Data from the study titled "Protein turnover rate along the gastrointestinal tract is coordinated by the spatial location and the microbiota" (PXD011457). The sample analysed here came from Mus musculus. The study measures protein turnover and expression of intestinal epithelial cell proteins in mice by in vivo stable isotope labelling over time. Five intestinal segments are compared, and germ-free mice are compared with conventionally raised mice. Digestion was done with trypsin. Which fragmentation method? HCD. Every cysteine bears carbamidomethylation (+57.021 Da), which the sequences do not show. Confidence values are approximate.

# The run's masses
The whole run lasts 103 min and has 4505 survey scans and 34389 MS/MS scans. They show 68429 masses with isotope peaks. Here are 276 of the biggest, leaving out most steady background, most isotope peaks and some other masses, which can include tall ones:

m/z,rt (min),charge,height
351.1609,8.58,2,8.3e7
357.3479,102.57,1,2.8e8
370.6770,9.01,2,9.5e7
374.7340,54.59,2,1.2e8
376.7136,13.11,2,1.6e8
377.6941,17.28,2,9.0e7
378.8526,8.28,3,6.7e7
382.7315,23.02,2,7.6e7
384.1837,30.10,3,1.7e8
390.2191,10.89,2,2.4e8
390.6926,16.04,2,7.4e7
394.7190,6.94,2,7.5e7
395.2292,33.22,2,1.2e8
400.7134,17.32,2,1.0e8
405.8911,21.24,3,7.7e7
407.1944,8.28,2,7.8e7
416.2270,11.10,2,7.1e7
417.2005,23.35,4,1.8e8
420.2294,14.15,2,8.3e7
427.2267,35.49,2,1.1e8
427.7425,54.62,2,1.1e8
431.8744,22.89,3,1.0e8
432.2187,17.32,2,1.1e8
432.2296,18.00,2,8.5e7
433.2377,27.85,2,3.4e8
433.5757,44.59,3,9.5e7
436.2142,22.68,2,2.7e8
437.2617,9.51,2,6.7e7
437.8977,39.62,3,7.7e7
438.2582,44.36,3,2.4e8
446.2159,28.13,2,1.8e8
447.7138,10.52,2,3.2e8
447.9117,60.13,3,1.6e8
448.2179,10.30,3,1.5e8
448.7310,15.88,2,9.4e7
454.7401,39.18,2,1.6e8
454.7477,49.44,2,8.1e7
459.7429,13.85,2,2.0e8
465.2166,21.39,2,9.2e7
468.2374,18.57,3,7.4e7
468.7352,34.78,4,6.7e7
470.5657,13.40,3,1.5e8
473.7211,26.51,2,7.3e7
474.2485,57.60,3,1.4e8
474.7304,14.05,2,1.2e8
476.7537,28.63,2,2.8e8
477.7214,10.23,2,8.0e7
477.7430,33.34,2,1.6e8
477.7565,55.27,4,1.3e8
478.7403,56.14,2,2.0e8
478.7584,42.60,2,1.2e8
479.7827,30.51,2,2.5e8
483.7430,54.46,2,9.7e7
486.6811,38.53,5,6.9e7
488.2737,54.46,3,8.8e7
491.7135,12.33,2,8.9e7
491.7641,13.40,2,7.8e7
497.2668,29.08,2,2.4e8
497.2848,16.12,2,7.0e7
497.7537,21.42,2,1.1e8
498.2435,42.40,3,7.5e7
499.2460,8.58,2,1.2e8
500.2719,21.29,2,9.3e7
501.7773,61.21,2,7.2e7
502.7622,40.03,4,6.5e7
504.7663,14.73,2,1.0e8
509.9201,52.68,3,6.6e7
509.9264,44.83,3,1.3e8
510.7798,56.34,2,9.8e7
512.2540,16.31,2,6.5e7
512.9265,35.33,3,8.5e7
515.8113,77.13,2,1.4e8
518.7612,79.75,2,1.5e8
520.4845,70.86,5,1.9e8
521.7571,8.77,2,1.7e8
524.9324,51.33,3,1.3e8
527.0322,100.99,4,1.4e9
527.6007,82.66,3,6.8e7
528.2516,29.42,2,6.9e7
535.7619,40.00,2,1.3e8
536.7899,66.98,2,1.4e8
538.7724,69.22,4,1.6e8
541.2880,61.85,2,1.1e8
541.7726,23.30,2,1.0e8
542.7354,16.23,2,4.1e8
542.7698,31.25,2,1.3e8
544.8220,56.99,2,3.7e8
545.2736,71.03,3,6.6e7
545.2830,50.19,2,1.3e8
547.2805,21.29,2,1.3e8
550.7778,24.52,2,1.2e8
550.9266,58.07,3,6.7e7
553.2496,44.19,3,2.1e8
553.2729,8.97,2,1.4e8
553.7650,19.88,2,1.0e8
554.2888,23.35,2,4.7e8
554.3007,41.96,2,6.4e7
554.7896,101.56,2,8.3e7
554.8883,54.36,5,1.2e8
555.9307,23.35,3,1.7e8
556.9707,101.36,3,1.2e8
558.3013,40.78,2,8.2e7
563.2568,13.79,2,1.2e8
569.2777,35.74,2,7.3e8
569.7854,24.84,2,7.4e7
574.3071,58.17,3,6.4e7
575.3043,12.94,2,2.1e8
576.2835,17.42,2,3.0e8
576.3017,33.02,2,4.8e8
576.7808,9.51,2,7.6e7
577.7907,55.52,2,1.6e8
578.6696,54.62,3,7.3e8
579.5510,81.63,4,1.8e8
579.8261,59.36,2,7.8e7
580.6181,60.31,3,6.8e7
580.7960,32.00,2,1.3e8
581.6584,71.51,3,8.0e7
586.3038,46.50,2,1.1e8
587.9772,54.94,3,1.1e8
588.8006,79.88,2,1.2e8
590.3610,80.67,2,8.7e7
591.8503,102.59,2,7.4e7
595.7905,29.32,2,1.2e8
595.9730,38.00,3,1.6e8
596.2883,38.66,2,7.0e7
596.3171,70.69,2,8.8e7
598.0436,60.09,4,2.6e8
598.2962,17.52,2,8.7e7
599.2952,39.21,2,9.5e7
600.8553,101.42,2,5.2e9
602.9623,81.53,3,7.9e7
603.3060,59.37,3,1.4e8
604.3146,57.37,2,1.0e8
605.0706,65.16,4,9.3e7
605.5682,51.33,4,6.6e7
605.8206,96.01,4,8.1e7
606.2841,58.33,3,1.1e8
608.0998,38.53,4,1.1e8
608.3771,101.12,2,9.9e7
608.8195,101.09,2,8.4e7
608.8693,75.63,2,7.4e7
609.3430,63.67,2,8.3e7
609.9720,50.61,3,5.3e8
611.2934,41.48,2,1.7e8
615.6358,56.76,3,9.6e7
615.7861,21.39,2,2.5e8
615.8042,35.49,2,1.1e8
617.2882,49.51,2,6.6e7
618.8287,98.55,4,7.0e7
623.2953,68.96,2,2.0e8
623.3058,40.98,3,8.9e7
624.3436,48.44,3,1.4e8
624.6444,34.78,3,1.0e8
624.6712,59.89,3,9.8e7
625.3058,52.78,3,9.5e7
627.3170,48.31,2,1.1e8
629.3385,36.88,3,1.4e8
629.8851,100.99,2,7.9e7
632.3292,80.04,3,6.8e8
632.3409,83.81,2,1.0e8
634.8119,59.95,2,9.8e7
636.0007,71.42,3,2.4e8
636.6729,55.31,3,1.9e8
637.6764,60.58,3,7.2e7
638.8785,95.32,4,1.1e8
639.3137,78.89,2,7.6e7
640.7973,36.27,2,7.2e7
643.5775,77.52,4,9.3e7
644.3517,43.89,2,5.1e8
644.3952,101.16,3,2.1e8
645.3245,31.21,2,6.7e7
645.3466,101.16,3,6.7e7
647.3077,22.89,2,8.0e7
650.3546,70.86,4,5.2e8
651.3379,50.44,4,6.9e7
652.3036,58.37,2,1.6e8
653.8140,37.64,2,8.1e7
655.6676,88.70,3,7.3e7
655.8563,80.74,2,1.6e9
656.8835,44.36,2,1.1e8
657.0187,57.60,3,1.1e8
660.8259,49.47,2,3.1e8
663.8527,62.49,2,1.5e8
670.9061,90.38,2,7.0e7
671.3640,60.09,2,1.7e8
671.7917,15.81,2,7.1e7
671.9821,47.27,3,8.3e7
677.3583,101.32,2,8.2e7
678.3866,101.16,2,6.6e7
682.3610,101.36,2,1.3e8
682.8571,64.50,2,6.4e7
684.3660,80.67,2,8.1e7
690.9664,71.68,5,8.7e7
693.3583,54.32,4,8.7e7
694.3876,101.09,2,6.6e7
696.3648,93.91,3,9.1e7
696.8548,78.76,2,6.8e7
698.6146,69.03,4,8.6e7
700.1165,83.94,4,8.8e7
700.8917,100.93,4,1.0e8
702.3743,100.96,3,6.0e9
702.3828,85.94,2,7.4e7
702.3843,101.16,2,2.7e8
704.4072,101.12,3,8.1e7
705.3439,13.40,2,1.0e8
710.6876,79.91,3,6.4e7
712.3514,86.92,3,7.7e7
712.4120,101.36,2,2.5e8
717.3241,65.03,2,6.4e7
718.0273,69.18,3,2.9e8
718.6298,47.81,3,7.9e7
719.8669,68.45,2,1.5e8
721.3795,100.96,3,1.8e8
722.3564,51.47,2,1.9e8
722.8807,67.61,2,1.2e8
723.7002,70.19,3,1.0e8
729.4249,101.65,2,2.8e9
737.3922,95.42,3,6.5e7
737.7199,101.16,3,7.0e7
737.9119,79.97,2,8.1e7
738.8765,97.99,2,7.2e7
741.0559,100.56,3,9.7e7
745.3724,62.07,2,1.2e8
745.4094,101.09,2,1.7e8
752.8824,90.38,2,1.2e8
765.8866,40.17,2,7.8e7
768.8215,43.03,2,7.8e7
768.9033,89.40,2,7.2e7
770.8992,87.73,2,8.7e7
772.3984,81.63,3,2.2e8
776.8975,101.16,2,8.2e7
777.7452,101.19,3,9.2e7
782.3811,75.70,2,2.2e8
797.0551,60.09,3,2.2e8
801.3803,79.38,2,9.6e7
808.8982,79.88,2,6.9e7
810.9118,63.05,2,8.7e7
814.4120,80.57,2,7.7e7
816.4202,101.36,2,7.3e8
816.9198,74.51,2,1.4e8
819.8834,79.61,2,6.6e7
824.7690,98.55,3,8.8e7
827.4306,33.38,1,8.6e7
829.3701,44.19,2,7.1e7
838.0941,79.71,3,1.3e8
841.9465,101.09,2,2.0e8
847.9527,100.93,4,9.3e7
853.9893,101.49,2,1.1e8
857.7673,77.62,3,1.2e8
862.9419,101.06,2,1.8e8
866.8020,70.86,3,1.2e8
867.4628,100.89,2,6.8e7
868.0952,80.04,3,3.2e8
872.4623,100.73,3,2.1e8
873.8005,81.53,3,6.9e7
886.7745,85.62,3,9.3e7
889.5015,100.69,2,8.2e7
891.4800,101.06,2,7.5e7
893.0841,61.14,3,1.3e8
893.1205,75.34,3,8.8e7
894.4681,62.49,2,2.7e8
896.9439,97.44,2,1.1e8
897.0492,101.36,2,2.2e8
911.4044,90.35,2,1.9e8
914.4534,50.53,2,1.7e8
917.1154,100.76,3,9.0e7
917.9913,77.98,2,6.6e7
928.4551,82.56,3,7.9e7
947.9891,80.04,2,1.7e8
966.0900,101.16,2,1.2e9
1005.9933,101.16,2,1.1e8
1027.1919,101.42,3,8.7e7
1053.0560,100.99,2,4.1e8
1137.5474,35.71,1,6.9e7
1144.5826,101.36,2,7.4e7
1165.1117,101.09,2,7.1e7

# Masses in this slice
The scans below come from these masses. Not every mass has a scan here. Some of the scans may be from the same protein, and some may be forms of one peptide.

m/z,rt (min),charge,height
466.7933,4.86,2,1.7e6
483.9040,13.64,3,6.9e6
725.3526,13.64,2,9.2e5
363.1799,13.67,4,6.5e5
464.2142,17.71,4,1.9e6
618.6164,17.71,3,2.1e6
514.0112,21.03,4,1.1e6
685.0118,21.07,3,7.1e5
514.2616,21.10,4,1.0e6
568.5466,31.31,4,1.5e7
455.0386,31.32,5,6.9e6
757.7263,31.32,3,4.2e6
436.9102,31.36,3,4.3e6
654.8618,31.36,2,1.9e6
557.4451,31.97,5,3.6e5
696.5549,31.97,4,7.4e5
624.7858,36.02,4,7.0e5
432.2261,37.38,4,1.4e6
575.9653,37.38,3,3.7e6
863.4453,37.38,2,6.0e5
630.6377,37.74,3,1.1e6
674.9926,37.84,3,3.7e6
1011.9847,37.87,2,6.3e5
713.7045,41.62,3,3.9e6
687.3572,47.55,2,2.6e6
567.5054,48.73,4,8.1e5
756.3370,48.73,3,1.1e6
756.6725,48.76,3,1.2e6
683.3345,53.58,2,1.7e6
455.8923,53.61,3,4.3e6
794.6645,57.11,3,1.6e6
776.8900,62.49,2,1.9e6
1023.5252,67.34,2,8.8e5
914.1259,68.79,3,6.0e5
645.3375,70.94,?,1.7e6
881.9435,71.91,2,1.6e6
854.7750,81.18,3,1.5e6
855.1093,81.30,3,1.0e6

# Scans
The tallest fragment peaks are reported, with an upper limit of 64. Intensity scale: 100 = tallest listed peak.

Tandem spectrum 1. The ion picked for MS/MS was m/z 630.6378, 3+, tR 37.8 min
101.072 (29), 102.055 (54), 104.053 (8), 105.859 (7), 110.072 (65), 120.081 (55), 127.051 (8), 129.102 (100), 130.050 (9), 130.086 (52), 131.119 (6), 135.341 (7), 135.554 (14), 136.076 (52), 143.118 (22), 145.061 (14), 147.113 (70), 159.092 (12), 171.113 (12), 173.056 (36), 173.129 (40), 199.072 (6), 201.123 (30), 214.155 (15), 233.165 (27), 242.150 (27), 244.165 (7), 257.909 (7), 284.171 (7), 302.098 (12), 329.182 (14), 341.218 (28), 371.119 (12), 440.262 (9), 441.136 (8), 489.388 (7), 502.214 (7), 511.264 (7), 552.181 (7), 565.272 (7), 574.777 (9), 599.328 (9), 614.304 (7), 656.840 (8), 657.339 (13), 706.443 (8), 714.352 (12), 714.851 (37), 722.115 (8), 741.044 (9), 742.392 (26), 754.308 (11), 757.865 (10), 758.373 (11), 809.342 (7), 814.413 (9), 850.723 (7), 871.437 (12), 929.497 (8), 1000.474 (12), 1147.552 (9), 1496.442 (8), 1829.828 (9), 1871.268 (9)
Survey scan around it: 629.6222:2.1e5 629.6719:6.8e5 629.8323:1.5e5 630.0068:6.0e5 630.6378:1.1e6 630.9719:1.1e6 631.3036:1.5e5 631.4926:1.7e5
Peak identities:
y1 +K	147.113
y2 +H	284.171
y7	742.392
y8 +E	871.437
y9 +E	1000.474
y10 +F	1147.552
b2 +DG	173.056
b3 +E	302.098
b5 +SL	502.214
y1-H2O	129.102
y1-NH3	130.086
y10-H2O(2+)	565.272
b4-H2O	371.119
a2	145.061
int SLQ	329.182
immonium Q	101.072
immonium E	102.055
immonium H	110.072
immonium F	120.081
Putative peptide: DGESLQLFEEGSRSAHK
Confidence in the match: 99%
From: Phenylalanine--tRNA ligase, mitochondrial (Fars2, Q99M01)

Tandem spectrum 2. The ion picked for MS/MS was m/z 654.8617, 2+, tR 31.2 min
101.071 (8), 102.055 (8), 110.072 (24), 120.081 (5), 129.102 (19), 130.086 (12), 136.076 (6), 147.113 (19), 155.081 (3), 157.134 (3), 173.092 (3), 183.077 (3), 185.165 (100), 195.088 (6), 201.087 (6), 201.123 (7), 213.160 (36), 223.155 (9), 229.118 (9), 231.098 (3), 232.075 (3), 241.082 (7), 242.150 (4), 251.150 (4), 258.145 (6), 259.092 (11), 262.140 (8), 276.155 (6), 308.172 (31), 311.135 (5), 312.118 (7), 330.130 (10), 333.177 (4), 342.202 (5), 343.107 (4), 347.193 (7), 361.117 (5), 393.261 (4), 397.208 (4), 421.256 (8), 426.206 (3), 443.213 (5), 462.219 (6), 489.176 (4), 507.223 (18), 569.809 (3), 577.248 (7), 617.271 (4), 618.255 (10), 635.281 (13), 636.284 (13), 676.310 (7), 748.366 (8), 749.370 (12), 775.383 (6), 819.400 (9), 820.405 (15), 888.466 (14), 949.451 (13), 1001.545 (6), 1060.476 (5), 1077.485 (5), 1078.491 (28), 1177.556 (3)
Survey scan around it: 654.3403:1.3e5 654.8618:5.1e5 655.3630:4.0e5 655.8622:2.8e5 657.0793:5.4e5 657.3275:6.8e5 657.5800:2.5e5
Peak identities:
y1 +K	147.113
y2 +D	262.140
y3 +A	333.177
y4 +E	462.219
y5 +D	577.248
y6 +V	676.310
y7 +V	775.383
y8 +L	888.466
y9 +I	1001.545
y10(2+) +H	569.809
b3 +LGH	308.172
b4 +I	421.256
y1-H2O	129.102
y1-NH3	130.086
a4	393.261
int VVDE	443.213
immonium E	102.055
immonium H	110.072
Putative peptide: LGHILVVDEADK
Confidence in the match: 99%
From: von Willebrand factor A domain-containing protein 8 (Vwa8, Q8CC88)

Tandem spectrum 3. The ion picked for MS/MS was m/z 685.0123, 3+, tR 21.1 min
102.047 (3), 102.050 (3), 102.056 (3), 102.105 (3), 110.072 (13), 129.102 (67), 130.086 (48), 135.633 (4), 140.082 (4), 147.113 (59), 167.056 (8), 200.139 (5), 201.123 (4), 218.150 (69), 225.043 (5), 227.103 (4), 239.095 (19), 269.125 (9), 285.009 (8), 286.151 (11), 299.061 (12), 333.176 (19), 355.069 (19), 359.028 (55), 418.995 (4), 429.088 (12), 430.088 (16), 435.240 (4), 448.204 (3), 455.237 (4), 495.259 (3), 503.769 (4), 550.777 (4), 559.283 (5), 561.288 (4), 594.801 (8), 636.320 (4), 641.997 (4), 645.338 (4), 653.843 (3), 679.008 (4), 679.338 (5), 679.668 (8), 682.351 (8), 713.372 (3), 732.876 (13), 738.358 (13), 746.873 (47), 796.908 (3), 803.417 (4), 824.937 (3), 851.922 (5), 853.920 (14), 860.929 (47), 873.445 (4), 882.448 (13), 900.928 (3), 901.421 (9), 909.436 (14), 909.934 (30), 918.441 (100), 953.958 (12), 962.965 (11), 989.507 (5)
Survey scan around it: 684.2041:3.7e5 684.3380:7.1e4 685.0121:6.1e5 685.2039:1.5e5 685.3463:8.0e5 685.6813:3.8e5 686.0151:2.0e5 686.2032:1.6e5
Peak identities:
y1 +K	147.113
y2 +A	218.150
y3 +D	333.176
y4 +D	448.204
y5 +L	561.288
y16(3+)	641.997
b2 +ER	286.151
b5 +QWL	713.372
b6(2+) +R	435.240
b7(2+) +H	503.769
b10(2+) +QAT	653.843
b11(2+) +G	682.351
b12(2+) +E	746.873
b13(2+) +L	803.417
b14(2+) +D	860.929
b15(2+) +D	918.441
b16(2+) +A	953.958
y1-H2O	129.102
y1-NH3	130.086
y2-H2O	200.139
y2-NH3	201.123
y9-H2O	901.421
b2-NH3	269.125
b7-NH3	989.507
b7-NH3(2+)	495.259
b8-NH3(2+)	559.283
b9-NH3(2+)	594.801
b12-NH3(2+)	738.358
b14-H2O(2+)	851.922
b15-H2O(2+)	909.436
b15-NH3(2+)	909.934
a1	102.056
parent-H2O(3+)	679.008
parent-NH3(3+)	679.338
immonium H	110.072
parent-NH3(3+) M+1	679.668
Putative peptide: ERQWLRHQATGELDDAK
Confidence in the match: 99%
From: von Willebrand factor A domain-containing protein 8 (Vwa8, Q8CC88)

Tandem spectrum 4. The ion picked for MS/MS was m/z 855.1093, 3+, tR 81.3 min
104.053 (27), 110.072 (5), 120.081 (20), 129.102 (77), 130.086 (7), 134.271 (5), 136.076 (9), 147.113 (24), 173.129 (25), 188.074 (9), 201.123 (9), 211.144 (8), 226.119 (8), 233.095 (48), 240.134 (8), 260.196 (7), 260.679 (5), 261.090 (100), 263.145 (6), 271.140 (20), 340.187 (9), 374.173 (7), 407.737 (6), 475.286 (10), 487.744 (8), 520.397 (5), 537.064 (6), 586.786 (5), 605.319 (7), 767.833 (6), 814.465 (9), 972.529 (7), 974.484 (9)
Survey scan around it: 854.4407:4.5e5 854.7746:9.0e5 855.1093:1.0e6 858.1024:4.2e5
Peak identities:
y1 +K	147.113
y4 +TVQ	475.286
y7 +PLE	814.465
y7(2+)	407.737
y9 +GT	972.529
b2 +ME	261.090
b3 +L	374.173
y1-H2O	129.102
y1-NH3	130.086
a2	233.095
int TV-CO	173.129
int TV	201.123
int LP	211.144
int ELP	340.187
immonium M	104.053
immonium Y	136.076
Putative peptide: MELPDYRQWKIEGTPLETVQK as its M+2 isotope
Confidence in the match: 90%
From: NADH dehydrogenase [ubiquinone] 1 beta subcomplex subunit 3 (Ndufb3, Q9CQZ6)

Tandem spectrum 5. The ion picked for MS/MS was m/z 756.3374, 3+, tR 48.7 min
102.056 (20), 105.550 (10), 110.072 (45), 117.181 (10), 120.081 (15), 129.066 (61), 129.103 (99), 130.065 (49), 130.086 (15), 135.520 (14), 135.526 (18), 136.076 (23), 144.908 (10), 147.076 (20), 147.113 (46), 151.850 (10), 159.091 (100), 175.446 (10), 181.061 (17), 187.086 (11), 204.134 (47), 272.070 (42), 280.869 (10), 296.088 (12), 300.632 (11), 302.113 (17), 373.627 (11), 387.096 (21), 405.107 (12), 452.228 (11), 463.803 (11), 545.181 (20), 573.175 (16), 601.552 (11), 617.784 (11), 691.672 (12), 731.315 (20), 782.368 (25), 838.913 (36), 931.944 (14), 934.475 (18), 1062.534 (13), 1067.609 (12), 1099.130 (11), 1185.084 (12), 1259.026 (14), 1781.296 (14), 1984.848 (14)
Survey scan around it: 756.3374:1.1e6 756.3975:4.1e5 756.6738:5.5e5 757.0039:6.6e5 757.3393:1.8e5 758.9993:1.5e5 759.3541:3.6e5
Peak identities:
y1 +K	147.113
y2 +G	204.134
y8	934.475
y9 +Q	1062.534
y13(2+)	782.368
y14(2+) +L	838.913
y15(2+) +W	931.944
b3 +ECD	405.107
y1-H2O	129.103
y1-NH3	130.086
b2-H2O	272.070
b3-H2O	387.096
b4-H2O	573.175
a1	102.056
int DW	302.113
immonium H	110.072
immonium Y	136.076
immonium W	159.091
Putative peptide: ECDWLNSYHQTCRDVVGK
Confidence in the match: 90%
From: Xaa-Pro aminopeptidase 1 (Xpnpep1, Q6P1B1)

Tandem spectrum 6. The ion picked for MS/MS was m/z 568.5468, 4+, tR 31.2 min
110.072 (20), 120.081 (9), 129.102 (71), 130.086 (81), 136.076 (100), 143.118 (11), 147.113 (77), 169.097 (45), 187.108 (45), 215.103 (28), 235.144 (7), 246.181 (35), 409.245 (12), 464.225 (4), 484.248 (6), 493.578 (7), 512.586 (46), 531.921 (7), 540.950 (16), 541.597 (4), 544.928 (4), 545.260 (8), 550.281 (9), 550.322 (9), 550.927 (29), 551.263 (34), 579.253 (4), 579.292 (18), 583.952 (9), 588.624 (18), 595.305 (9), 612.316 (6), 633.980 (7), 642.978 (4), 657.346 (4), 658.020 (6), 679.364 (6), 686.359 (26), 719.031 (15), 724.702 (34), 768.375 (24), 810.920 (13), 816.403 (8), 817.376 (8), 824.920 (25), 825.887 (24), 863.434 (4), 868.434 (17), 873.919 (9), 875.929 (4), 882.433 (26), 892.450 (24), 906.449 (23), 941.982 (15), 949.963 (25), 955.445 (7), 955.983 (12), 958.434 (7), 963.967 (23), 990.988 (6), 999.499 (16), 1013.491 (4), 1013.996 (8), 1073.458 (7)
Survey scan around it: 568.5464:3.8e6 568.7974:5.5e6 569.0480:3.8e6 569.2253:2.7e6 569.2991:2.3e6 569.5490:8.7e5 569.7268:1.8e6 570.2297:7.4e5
Peak identities:
y1 +K	147.113
y2 +V	246.181
y3 +Y	409.245
y9(2+)	550.322
y11(2+) +EE	679.364
y16(3+)	657.346
y17(3+) +S	686.359
y18(3+) +D	724.702
b2 +VD	215.103
b15(3+)	583.952
b17(2+) +LY	1013.491
y1-H2O	129.102
y1-NH3	130.086
a2	187.108
int SGYR	464.225
immonium H	110.072
immonium Y	136.076
b17(2+) M+1	1013.996
Putative peptide: VDSGYRVHEELRNHGLYVK
Confidence in the match: 99%
From: Neutral alpha-glucosidase AB (Ganab, Q8BHN3)

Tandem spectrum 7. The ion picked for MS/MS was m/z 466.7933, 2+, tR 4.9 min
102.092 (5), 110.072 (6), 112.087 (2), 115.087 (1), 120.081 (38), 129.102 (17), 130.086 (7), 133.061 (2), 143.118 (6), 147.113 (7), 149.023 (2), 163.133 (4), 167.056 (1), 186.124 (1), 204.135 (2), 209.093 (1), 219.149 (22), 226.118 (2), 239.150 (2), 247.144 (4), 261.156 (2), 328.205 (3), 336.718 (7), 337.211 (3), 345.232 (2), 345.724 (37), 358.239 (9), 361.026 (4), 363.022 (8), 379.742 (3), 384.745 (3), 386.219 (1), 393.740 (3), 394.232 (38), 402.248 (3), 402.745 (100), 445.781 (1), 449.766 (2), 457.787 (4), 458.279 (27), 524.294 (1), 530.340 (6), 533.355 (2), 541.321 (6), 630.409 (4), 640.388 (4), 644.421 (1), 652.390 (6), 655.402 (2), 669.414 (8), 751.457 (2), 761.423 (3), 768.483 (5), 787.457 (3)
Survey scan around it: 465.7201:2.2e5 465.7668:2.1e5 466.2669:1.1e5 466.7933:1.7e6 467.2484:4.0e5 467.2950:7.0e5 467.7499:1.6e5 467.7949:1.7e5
Peak identities:
y1 +K	147.113
y2 +N	261.156
y4 +LR	530.340
b2 +FV	247.144
b5(2+) +RLR	336.718
b6(2+) +N	393.740
y1-H2O	129.102
y1-NH3	130.086
y5-NH3	669.414
y6-NH3	768.483
y6-NH3(2+)	384.745
b3-NH3	386.219
b5-NH3	655.402
b5-NH3(2+)	328.205
a2	219.149
parent-H2O(2+)	457.787
parent-NH3(2+)	458.279
immonium R-NH3	112.087
immonium F	120.081
Putative peptide: FVRLRNK
Confidence in the match: 95%
From: Prelamin-A/C (Lmna, P48678)

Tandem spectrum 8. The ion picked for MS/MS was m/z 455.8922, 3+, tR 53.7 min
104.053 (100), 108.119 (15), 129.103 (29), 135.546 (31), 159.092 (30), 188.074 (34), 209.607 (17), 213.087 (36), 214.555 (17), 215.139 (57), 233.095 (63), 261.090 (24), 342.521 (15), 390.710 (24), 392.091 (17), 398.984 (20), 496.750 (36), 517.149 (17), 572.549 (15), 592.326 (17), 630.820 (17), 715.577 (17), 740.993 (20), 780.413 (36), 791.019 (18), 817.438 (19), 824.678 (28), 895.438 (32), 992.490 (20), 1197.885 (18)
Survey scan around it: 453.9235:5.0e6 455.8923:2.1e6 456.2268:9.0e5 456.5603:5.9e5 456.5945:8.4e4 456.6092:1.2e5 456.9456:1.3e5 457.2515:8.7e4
Peak identities:
y5	780.413
y5(2+)	390.710
y6 +D	895.438
y7 +P	992.490
y7(2+)	496.750
b2 +ME	261.090
y1-H2O	129.103
a2	233.095
int PD	213.087
immonium M	104.053
immonium W	159.092
Putative peptide: MELPDYRQWK
Confidence in the match: 90%
From: NADH dehydrogenase [ubiquinone] 1 beta subcomplex subunit 3 (Ndufb3, Q9CQZ6)

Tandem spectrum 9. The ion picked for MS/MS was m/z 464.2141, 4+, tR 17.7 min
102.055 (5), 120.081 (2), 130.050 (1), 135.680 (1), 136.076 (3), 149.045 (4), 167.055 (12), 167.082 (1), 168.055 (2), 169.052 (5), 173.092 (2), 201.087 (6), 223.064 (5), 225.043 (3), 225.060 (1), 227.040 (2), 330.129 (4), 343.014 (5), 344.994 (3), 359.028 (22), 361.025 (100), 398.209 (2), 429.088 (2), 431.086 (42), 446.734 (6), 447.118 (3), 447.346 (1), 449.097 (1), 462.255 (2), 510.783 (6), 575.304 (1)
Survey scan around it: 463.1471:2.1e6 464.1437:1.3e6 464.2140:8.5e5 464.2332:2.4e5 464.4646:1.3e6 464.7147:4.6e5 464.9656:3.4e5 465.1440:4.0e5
Peak identities:
y7(2+)	462.255
y8(2+) +P	510.783
y9(2+) +E	575.304
b2 +AE	201.087
b3 +E	330.129
a2	173.092
immonium E	102.055
immonium F	120.081
Putative peptide: AEEMEDEPFTERSRK
Confidence in the match: 90%
From: Thyroid hormone receptor-associated protein 3 (Thrap3, Q569Z6)

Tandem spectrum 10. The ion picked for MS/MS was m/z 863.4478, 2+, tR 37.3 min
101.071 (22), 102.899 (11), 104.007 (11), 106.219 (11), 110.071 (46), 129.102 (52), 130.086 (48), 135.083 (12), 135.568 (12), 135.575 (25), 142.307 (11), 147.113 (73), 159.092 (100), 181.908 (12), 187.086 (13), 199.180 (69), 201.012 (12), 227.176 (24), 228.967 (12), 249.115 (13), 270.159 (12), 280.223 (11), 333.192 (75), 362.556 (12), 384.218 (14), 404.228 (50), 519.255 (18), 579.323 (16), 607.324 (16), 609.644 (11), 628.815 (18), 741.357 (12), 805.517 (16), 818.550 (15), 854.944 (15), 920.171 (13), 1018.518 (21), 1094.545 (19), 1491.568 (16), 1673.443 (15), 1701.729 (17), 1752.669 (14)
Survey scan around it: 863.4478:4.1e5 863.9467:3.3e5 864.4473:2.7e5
Peak identities:
y1 +K	147.113
y2 +W	333.192
y3 +A	404.228
y4 +D	519.255
y8	1018.518
y10(2+) +HT	628.815
b2 +LL	227.176
b5 +QDH	607.324
b9	1094.545
y1-H2O	129.102
y1-NH3	130.086
y12-H2O(2+)	741.357
a2	199.180
a5	579.323
immonium Q	101.071
immonium H	110.071
immonium W	159.092
Putative peptide: LLQDHTKEELDAWK
Confidence in the match: 99%
From: von Willebrand factor A domain-containing protein 8 (Vwa8, Q8CC88)

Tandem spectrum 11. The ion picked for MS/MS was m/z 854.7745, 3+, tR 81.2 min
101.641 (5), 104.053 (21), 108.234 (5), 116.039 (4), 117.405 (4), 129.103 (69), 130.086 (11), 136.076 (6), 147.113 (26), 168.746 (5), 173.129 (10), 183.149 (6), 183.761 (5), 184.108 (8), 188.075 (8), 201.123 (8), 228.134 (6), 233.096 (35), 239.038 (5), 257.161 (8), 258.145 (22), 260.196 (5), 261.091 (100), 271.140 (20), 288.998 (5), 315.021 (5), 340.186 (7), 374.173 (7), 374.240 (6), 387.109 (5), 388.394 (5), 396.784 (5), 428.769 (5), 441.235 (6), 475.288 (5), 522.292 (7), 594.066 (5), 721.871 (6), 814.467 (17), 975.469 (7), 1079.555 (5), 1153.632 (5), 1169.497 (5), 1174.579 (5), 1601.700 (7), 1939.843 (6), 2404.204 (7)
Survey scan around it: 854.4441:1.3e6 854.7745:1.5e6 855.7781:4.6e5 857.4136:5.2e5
Peak identities:
y1 +K	147.113
y3 +VQ	374.240
y4 +T	475.288
y7 +PLE	814.467
b2 +ME	261.091
b3 +L	374.173
y1-H2O	129.103
y1-NH3	130.086
y2-H2O	257.161
y2-NH3	258.145
b11-H2O(2+)	721.871
a2	233.096
int TV-CO	173.129
int TV	201.123
int VQ	228.134
int ELP	340.186
int TPLE	441.235
immonium M	104.053
immonium Y	136.076
Putative peptide: MELPDYRQWKIEGTPLETVQK as its M+1 isotope
Confidence in the match: 90%
From: NADH dehydrogenase [ubiquinone] 1 beta subcomplex subunit 3 (Ndufb3, Q9CQZ6)

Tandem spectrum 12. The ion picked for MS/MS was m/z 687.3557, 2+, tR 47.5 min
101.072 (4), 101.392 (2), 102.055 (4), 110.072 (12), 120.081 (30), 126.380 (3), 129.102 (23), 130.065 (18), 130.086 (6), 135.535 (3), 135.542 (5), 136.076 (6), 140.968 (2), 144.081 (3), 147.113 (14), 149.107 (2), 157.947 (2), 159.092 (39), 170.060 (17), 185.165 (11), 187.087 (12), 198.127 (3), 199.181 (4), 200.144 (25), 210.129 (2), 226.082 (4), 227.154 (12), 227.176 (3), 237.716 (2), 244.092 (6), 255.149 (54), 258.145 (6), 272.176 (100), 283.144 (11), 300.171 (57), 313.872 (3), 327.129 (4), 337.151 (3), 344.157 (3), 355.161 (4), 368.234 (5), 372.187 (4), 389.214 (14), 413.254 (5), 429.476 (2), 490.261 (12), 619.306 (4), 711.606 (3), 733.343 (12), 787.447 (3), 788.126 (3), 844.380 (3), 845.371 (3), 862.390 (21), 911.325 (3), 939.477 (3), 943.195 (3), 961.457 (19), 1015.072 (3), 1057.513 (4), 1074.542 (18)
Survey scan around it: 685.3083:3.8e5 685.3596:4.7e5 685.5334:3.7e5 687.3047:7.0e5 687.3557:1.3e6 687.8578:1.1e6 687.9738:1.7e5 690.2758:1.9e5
Peak identities:
y1 +K	147.113
y3 +NQ	389.214
y4 +T	490.261
y5 +E	619.306
y6 +N	733.343
y7 +E	862.390
y8 +V	961.457
y9 +L	1074.542
b2 +WL	300.171
b3 +L	413.254
y1-H2O	129.102
y1-NH3	130.086
y2-NH3	258.145
y3-NH3	372.187
y7-H2O	844.380
y7-NH3	845.371
y9-NH3	1057.513
a2	272.176
int LL-CO	199.181
int EN-H2O	226.082
int LL	227.176
int EN	244.092
int TNQ	344.157
immonium Q	101.072
immonium E	102.055
immonium W	159.092
Putative peptide: WLLVENETNQK
Confidence in the match: 99%
From: von Willebrand factor A domain-containing protein 8 (Vwa8, Q8CC88)

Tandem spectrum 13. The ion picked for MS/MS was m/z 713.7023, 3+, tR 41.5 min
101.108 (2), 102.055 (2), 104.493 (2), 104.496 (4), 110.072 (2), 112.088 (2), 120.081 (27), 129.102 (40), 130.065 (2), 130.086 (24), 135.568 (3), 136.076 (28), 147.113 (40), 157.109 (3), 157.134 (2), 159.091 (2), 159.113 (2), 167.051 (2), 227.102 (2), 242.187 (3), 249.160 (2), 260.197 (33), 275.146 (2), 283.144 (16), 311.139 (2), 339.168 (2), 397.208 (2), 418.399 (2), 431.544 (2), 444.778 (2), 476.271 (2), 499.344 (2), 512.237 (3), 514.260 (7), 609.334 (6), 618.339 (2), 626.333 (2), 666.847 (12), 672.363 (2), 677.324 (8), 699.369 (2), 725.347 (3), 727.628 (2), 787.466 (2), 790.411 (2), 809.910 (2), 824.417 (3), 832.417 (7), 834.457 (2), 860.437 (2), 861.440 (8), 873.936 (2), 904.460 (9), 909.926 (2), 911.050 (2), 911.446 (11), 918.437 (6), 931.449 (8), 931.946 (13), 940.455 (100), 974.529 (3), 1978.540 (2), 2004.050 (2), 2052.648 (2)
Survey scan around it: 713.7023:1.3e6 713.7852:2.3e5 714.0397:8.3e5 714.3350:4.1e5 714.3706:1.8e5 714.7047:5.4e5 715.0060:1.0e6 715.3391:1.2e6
Peak identities:
y1 +K	147.113
y2 +L	260.197
y4 +TD	476.271
b4	514.260
b5 +Y	677.324
b5(2+)	339.168
b6 +I	790.411
b7 +A	861.440
b8 +L	974.529
b10(2+) +SR	609.334
b11(2+) +D	666.847
b14(2+) +TTE	832.417
b16(2+) +TD	940.455
y1-H2O	129.102
y1-NH3	130.086
y2-H2O	242.187
b15-H2O(2+)	873.936
b16-H2O(2+)	931.449
b16-NH3(2+)	931.946
immonium K	101.108
immonium E	102.055
immonium R-NH3	112.088
immonium Y	136.076
Putative peptide: REVEYIALSRDTTETDLK
Confidence in the match: 99%
From: von Willebrand factor A domain-containing protein 8 (Vwa8, Q8CC88)

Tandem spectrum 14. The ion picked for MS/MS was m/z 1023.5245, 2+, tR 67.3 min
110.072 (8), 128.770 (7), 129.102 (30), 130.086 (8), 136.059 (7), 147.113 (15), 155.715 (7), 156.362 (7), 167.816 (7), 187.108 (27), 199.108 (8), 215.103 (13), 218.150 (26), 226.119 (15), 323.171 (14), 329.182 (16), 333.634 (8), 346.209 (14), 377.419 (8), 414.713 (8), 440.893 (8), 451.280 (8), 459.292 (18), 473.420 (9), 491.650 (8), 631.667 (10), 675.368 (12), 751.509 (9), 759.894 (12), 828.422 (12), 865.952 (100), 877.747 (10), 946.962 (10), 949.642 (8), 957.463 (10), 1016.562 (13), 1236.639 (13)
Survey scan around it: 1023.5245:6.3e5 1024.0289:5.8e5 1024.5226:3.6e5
Peak identities:
y1 +K	147.113
y2 +A	218.150
y3 +Q	346.209
y4 +L	459.292
y6 +TD	675.368
y9 +IEV	1016.562
y11 +GY	1236.639
y16(2+)	865.952
b2 +DV	215.103
y1-H2O	129.102
y1-NH3	130.086
y3-NH3	329.182
y14-H2O(2+)	759.894
a2	187.108
int TP	199.108
int PQ	226.119
int PPQ	323.171
Putative peptide: DVTPPQTAGYIEVTDLQAK
Confidence in the match: 99%
From: von Willebrand factor A domain-containing protein 8 (Vwa8, Q8CC88)

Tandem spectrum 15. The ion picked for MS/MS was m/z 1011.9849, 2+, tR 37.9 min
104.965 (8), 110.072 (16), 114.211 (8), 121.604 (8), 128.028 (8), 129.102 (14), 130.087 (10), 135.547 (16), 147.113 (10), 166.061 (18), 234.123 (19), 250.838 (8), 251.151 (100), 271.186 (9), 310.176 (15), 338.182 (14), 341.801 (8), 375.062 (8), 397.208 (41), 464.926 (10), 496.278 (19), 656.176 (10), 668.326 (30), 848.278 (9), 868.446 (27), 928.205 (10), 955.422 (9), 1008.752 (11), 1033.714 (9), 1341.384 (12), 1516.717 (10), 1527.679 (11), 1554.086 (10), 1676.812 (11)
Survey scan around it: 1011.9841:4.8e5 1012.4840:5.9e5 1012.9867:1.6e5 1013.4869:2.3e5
Peak identities:
y1 +K	147.113
y2 +Y	310.176
y3 +S	397.208
y4 +V	496.278
y6 +GD	668.326
y8 +SI	868.446
b2 +LH	251.151
b3 +S	338.182
b10	955.422
b16	1527.679
y1-H2O	129.102
y1-NH3	130.087
immonium H	110.072
Putative peptide: LHSGATDSGETVSIGDVSYK
Confidence in the match: 90%
From: von Willebrand factor A domain-containing protein 8 (Vwa8, Q8CC88)

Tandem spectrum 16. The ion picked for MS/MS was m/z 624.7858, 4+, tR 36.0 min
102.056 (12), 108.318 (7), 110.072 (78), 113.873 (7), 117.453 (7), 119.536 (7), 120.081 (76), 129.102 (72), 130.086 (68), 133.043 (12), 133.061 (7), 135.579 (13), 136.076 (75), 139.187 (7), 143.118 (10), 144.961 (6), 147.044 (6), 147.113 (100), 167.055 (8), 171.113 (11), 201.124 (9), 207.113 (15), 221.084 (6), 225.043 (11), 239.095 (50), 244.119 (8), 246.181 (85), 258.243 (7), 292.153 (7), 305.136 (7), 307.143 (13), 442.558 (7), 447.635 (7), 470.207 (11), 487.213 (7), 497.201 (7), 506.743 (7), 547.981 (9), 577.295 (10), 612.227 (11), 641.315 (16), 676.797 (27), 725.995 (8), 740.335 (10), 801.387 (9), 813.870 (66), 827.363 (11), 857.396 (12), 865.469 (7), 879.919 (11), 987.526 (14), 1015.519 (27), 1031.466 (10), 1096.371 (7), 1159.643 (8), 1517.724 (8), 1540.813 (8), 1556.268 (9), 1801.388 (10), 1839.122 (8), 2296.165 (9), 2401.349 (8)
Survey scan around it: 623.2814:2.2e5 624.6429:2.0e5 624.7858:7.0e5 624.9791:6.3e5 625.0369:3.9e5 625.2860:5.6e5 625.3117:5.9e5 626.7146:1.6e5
Peak identities:
y1 +K	147.113
y2 +C	307.143
y3 +Y	470.207
y4(2+) +I	292.153
y11(2+)	676.797
b6	740.335
b7 +S	827.363
b9 +FG	1031.466
y1-H2O	129.102
y1-NH3	130.086
a2	207.113
int GI-CO	143.118
int GI	171.113
immonium E	102.056
immonium H	110.072
immonium F	120.081
immonium C(cam)	133.043
immonium Y	136.076
Putative peptide: FSRGYESFGIHRCSDGGIYCK
Confidence in the match: 90%
From: 1,4-alpha-glucan-branching enzyme (Gbe1, Q9D6Y9)

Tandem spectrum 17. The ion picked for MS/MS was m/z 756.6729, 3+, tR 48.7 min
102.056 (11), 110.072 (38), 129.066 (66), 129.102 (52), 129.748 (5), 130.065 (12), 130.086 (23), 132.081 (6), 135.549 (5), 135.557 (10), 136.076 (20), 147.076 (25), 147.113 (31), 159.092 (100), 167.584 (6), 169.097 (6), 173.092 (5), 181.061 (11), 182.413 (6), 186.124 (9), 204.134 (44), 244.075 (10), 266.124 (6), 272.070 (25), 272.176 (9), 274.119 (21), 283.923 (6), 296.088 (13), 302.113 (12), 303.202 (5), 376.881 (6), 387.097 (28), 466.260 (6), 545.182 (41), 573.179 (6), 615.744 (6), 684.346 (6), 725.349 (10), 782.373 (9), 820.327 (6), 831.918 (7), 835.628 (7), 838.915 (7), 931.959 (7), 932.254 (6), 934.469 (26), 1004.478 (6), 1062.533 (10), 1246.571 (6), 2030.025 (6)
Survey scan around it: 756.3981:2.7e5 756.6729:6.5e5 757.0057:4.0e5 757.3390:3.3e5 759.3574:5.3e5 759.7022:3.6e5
Peak identities:
y1 +K	147.113
y2 +G	204.134
y3 +V	303.202
y8	934.469
y9 +Q	1062.533
y12(2+) +SYH	725.349
y13(2+) +N	782.373
y14(2+) +L	838.915
y15(2+) +W	931.959
y1-H2O	129.102
y1-NH3	130.086
y2-H2O	186.124
b2-H2O	272.070
b3-H2O	387.097
b4-H2O	573.179
a1	102.056
int HQ	266.124
int DW-CO	274.119
int DW	302.113
immonium H	110.072
immonium Y	136.076
immonium W	159.092
Putative peptide: ECDWLNSYHQTCRDVVGK as its M+1 isotope
Confidence in the match: 99%
From: Xaa-Pro aminopeptidase 1 (Xpnpep1, Q6P1B1)

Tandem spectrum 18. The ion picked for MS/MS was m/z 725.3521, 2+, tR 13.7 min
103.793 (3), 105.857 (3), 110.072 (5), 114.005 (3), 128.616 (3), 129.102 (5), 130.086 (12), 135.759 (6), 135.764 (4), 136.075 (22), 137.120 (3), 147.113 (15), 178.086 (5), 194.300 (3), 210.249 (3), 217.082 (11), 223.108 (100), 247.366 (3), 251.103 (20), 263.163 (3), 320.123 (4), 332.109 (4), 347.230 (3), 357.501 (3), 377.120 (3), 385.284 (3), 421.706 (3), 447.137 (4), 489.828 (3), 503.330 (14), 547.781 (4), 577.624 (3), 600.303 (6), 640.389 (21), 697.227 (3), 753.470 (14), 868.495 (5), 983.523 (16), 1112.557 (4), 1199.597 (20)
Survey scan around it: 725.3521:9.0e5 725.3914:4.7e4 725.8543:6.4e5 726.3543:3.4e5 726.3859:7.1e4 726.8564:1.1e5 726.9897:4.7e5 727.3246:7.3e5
Peak identities:
y1 +K	147.113
y3 +SI	347.230
y4 +R	503.330
y5 +H	640.389
y6 +I	753.470
y7 +D	868.495
y8 +D	983.523
y9 +E	1112.557
y10 +S	1199.597
y10(2+)	600.303
b2 +SY	251.103
b6	697.227
y1-H2O	129.102
y1-NH3	130.086
y9-H2O(2+)	547.781
b3-H2O	320.123
a2	223.108
int SE	217.082
int SED	332.109
int SEDD	447.137
immonium H	110.072
immonium Y	136.075
Putative peptide: SYSEDDIHRSIK
Confidence in the match: 99%
From: YTH domain-containing family protein 3 (Ythdf3, Q8BYK6) (or a close relative)

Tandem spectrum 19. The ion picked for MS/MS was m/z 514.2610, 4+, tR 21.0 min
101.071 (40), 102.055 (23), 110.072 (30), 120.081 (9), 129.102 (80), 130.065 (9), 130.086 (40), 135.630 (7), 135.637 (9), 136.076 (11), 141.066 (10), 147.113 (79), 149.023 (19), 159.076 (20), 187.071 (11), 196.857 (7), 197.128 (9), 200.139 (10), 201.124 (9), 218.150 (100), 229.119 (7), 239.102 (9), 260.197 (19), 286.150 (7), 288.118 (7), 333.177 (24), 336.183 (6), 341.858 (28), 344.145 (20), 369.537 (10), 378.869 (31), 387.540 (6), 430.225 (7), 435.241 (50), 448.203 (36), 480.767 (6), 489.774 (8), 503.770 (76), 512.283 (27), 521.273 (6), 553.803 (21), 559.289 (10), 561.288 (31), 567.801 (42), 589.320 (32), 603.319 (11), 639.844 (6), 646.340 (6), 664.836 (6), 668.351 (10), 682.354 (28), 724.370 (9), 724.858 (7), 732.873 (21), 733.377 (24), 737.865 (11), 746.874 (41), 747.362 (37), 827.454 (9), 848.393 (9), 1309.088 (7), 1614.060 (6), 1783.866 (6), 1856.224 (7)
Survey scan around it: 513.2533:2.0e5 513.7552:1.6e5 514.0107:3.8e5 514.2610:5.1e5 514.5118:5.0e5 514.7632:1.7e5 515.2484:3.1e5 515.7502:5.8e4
Peak identities:
y1 +K	147.113
y2 +A	218.150
y3 +D	333.177
y4 +D	448.203
y5 +L	561.288
y8 +TGE	848.393
b2 +ER	286.150
b6(2+)	435.241
b7(2+) +H	503.770
b7(3+)	336.183
b8(2+) +Q	567.801
b8(3+)	378.869
b9(2+) +A	603.319
b11(2+) +TG	682.354
b12(2+) +E	746.874
y1-H2O	129.102
y1-NH3	130.086
y2-H2O	200.139
y2-NH3	201.124
b8-NH3(2+)	559.289
b12-H2O(2+)	737.865
a1	102.055
int TG-H2O	141.066
int TG	159.076
int GE	187.071
int LD	229.119
int TGE	288.118
int LDD	344.145
immonium Q	101.071
immonium H	110.072
Putative peptide: ERQWLRHQATGELDDAK as its M+1 isotope
Confidence in the match: 99%
From: von Willebrand factor A domain-containing protein 8 (Vwa8, Q8CC88)

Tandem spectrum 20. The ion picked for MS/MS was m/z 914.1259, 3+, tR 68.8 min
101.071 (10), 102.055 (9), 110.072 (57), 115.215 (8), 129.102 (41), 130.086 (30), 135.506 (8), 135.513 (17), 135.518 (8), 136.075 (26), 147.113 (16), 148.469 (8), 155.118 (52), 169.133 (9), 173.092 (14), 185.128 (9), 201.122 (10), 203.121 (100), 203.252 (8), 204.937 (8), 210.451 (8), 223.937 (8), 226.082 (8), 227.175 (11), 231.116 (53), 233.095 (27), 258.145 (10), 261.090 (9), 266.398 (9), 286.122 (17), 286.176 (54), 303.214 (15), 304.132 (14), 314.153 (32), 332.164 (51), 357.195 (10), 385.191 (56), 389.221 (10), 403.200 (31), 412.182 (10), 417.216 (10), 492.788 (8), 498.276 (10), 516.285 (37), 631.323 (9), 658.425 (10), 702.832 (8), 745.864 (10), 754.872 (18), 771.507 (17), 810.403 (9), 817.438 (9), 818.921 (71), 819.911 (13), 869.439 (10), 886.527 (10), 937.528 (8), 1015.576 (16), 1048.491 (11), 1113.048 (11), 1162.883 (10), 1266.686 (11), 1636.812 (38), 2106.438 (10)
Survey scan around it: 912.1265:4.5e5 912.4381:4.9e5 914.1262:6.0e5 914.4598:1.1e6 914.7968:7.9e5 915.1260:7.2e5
Peak identities:
y1 +K	147.113
y2 +R	303.214
y5 +ELL	658.425
y6 +I	771.507
y7 +D	886.527
y8 +E	1015.576
y10 +NH	1266.686
y14	1636.812
y14(2+)	818.921
y15(2+) +T	869.439
y19(2+)	1113.048
b2 +VM	231.116
b3 +T	332.164
b4 +A	403.200
b5 +I	516.285
y1-H2O	129.102
y1-NH3	130.086
y14-NH3(2+)	810.403
b3-H2O	314.153
b4-H2O	385.191
b5-H2O	498.276
a2	203.121
int TA	173.092
int AI	185.128
int IL	227.175
int MT	233.095
int ME	261.090
int MTA-H2O	286.122
int TAI	286.176
int MTA	304.132
int MTAI	417.216
immonium E	102.055
immonium H	110.072
Putative peptide: VMTAILMENTPGSENHEDIELLRK
Confidence in the match: 99%
From: TOM1-like protein 1 (Tom1l1, Q923U0)

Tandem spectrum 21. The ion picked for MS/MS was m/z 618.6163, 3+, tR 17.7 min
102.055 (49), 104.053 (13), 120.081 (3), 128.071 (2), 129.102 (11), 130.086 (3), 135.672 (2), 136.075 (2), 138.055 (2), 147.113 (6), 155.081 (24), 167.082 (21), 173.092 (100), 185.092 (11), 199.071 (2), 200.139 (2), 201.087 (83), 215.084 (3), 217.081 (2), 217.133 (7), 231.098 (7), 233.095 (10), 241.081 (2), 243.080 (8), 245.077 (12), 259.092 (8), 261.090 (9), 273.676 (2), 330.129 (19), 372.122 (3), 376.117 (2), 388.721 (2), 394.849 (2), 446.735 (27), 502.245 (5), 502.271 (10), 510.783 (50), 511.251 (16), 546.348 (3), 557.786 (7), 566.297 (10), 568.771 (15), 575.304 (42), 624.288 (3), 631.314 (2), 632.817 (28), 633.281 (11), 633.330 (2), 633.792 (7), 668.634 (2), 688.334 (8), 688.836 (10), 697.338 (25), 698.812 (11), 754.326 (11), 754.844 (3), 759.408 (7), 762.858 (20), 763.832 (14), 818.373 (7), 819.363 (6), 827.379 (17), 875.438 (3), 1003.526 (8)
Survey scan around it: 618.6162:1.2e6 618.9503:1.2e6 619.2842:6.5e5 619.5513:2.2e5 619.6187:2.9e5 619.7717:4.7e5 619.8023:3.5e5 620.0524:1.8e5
The same neutral mass as scan 9, at another charge and at about the same time. Recurring here: that scan's b2, b3, y8(2+) and y9(2+).
Peak identities:
y1 +K	147.113
y4 +RSR	546.348
y4(2+)	273.676
y6(2+) +TE	388.721
y8(2+) +PF	510.783
y9(2+) +E	575.304
y10(2+) +D	632.817
y11(2+) +E	697.338
y12(2+) +M	762.858
y13(2+) +E	827.379
b2 +AE	201.087
b3 +E	330.129
y1-H2O	129.102
y1-NH3	130.086
y6-NH3	759.408
y8-NH3	1003.526
y8-NH3(2+)	502.271
y9-H2O(2+)	566.297
y11-H2O(2+)	688.334
y13-H2O(2+)	818.373
a2	173.092
int ED-CO	217.081
int TE	231.098
int EM-CO	233.095
int EE-H2O	241.081
int EM-H2O	243.080
int ED	245.077
int EE	259.092
int EM	261.090
int MED	376.117
immonium E	102.055
immonium M	104.053
immonium F	120.081
y11-H2O(2+) M+1	688.836
Putative peptide: AEEMEDEPFTERSRK
Confidence in the match: 99%
From: Thyroid hormone receptor-associated protein 3 (Thrap3, Q569Z6)

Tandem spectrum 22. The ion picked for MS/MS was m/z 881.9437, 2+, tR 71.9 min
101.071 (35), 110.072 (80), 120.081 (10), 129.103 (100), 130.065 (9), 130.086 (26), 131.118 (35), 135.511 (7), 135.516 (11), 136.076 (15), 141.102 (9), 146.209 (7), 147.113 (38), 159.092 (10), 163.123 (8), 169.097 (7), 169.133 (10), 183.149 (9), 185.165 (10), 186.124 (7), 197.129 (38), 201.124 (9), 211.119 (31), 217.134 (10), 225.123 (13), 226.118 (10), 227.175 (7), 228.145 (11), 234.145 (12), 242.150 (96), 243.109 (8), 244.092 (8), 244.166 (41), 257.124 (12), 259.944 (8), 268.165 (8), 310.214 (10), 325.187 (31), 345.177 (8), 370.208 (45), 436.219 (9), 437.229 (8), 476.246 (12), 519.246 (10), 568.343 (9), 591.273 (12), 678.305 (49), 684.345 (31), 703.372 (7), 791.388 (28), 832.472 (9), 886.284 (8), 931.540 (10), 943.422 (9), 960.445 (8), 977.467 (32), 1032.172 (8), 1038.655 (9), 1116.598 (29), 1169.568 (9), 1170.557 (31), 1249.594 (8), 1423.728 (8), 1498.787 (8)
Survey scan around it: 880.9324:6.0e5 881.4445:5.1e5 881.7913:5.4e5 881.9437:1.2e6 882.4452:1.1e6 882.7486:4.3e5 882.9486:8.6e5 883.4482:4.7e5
Peak identities:
y1 +K	147.113
y2 +S	234.145
y4 +NQ	476.246
y5 +D	591.273
y6 +S	678.305
y7 +L	791.388
y8 +W	977.467
b2 +LQ	242.150
b3 +Q	370.208
y1-H2O	129.103
y1-NH3	130.086
y3-NH3	345.177
y8-NH3	960.445
b2-NH3	225.123
immonium Q	101.071
immonium W	159.092
Putative peptide: LQQLTAMWLSDNQSK
Confidence in the match: 99%
From: Erbin (Erbin, Q80TH2)

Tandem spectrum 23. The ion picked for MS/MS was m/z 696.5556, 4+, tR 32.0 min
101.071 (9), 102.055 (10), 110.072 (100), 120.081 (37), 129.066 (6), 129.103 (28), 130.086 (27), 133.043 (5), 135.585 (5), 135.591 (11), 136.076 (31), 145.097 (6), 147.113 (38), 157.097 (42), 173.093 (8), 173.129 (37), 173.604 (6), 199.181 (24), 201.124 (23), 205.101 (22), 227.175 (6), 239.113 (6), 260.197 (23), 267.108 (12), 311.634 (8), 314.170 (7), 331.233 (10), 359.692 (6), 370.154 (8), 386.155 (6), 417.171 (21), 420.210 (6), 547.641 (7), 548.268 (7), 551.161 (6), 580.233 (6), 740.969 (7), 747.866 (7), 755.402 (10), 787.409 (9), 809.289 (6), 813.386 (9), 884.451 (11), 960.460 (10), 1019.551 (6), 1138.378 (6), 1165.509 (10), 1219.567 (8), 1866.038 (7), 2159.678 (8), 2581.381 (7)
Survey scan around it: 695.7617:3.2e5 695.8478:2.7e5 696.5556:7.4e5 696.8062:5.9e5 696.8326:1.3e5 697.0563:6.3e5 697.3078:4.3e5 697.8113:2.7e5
Peak identities:
y1 +K	147.113
y2 +I	260.197
y3 +A	331.233
y7	755.402
y8 +E	884.451
y14(2+)	747.866
y15(2+) +M	813.386
b3 +TMH	370.154
y1-H2O	129.103
y1-NH3	130.086
b7-H2O(2+)	417.171
a2	205.101
int HT	239.113
int HE	267.108
immonium Q	101.071
immonium E	102.055
immonium H	110.072
immonium F	120.081
immonium C(cam)	133.043
Putative peptide: TMHEHSQFCMSGDHTLEGTEHAIK
Confidence in the match: 90%
From: von Willebrand factor A domain-containing protein 8 (Vwa8, Q8CC88)

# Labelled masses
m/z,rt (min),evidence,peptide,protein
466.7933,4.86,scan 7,FVRLRNK,Lmna
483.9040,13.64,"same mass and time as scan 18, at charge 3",SYSEDDIHRSIK,Ythdf3 (or a close relative)
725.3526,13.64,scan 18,SYSEDDIHRSIK,Ythdf3 (or a close relative)
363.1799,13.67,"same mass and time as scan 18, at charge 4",SYSEDDIHRSIK,Ythdf3 (or a close relative)
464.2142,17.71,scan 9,AEEMEDEPFTERSRK,Thrap3
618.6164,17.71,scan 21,AEEMEDEPFTERSRK,Thrap3
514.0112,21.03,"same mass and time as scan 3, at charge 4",ERQWLRHQATGELDDAK,Vwa8
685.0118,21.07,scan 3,ERQWLRHQATGELDDAK,Vwa8
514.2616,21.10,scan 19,ERQWLRHQATGELDDAK as its M+1 isotope,Vwa8
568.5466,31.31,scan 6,VDSGYRVHEELRNHGLYVK,Ganab
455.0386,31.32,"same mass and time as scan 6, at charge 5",VDSGYRVHEELRNHGLYVK,Ganab
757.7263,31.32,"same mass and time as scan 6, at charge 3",VDSGYRVHEELRNHGLYVK,Ganab
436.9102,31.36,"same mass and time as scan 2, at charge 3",LGHILVVDEADK,Vwa8
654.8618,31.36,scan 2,LGHILVVDEADK,Vwa8
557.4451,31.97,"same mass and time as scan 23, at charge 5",TMHEHSQFCMSGDHTLEGTEHAIK,Vwa8
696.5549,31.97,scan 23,TMHEHSQFCMSGDHTLEGTEHAIK,Vwa8
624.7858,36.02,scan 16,FSRGYESFGIHRCSDGGIYCK,Gbe1
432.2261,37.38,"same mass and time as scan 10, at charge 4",LLQDHTKEELDAWK,Vwa8
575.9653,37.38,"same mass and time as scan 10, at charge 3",LLQDHTKEELDAWK,Vwa8
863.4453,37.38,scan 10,LLQDHTKEELDAWK,Vwa8
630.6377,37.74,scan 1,DGESLQLFEEGSRSAHK,Fars2
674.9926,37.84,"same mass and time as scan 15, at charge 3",LHSGATDSGETVSIGDVSYK,Vwa8
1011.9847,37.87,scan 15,LHSGATDSGETVSIGDVSYK,Vwa8
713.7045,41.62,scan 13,REVEYIALSRDTTETDLK,Vwa8
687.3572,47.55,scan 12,WLLVENETNQK,Vwa8
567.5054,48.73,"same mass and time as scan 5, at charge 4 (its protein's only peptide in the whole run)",ECDWLNSYHQTCRDVVGK,Xpnpep1 (rests on one peptide)
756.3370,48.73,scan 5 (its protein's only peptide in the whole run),ECDWLNSYHQTCRDVVGK,Xpnpep1 (rests on one peptide)
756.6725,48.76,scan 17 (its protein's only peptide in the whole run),ECDWLNSYHQTCRDVVGK as its M+1 isotope,Xpnpep1 (rests on one peptide)
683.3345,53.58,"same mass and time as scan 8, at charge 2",MELPDYRQWK,Ndufb3
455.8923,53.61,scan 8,MELPDYRQWK,Ndufb3
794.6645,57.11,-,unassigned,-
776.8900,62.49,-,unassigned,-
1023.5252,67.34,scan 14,DVTPPQTAGYIEVTDLQAK,Vwa8
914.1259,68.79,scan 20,VMTAILMENTPGSENHEDIELLRK,Tom1l1
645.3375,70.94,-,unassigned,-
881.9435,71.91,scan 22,LQQLTAMWLSDNQSK,Erbin
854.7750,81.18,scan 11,MELPDYRQWKIEGTPLETVQK as its M+1 isotope,Ndufb3
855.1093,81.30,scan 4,MELPDYRQWKIEGTPLETVQK as its M+2 isotope,Ndufb3

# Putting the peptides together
- Scans 2, 3, 10, 12, 13, 14, 15, 19 and 23: 8 peptides of von Willebrand factor A domain-containing protein 8 (Vwa8, Q8CC88). These scans cover residues 46-65, 128-145, 214-227, 839-850, 1279-1289, 1442-1460, 1667-1683 and 1791-1814 of its 1905 residues.
- Scans 4, 8 and 11: 2 peptides of NADH dehydrogenase [ubiquinone] 1 beta subcomplex subunit 3 (Ndufb3, Q9CQZ6). These scans cover residues 20-40 of its 104 residues.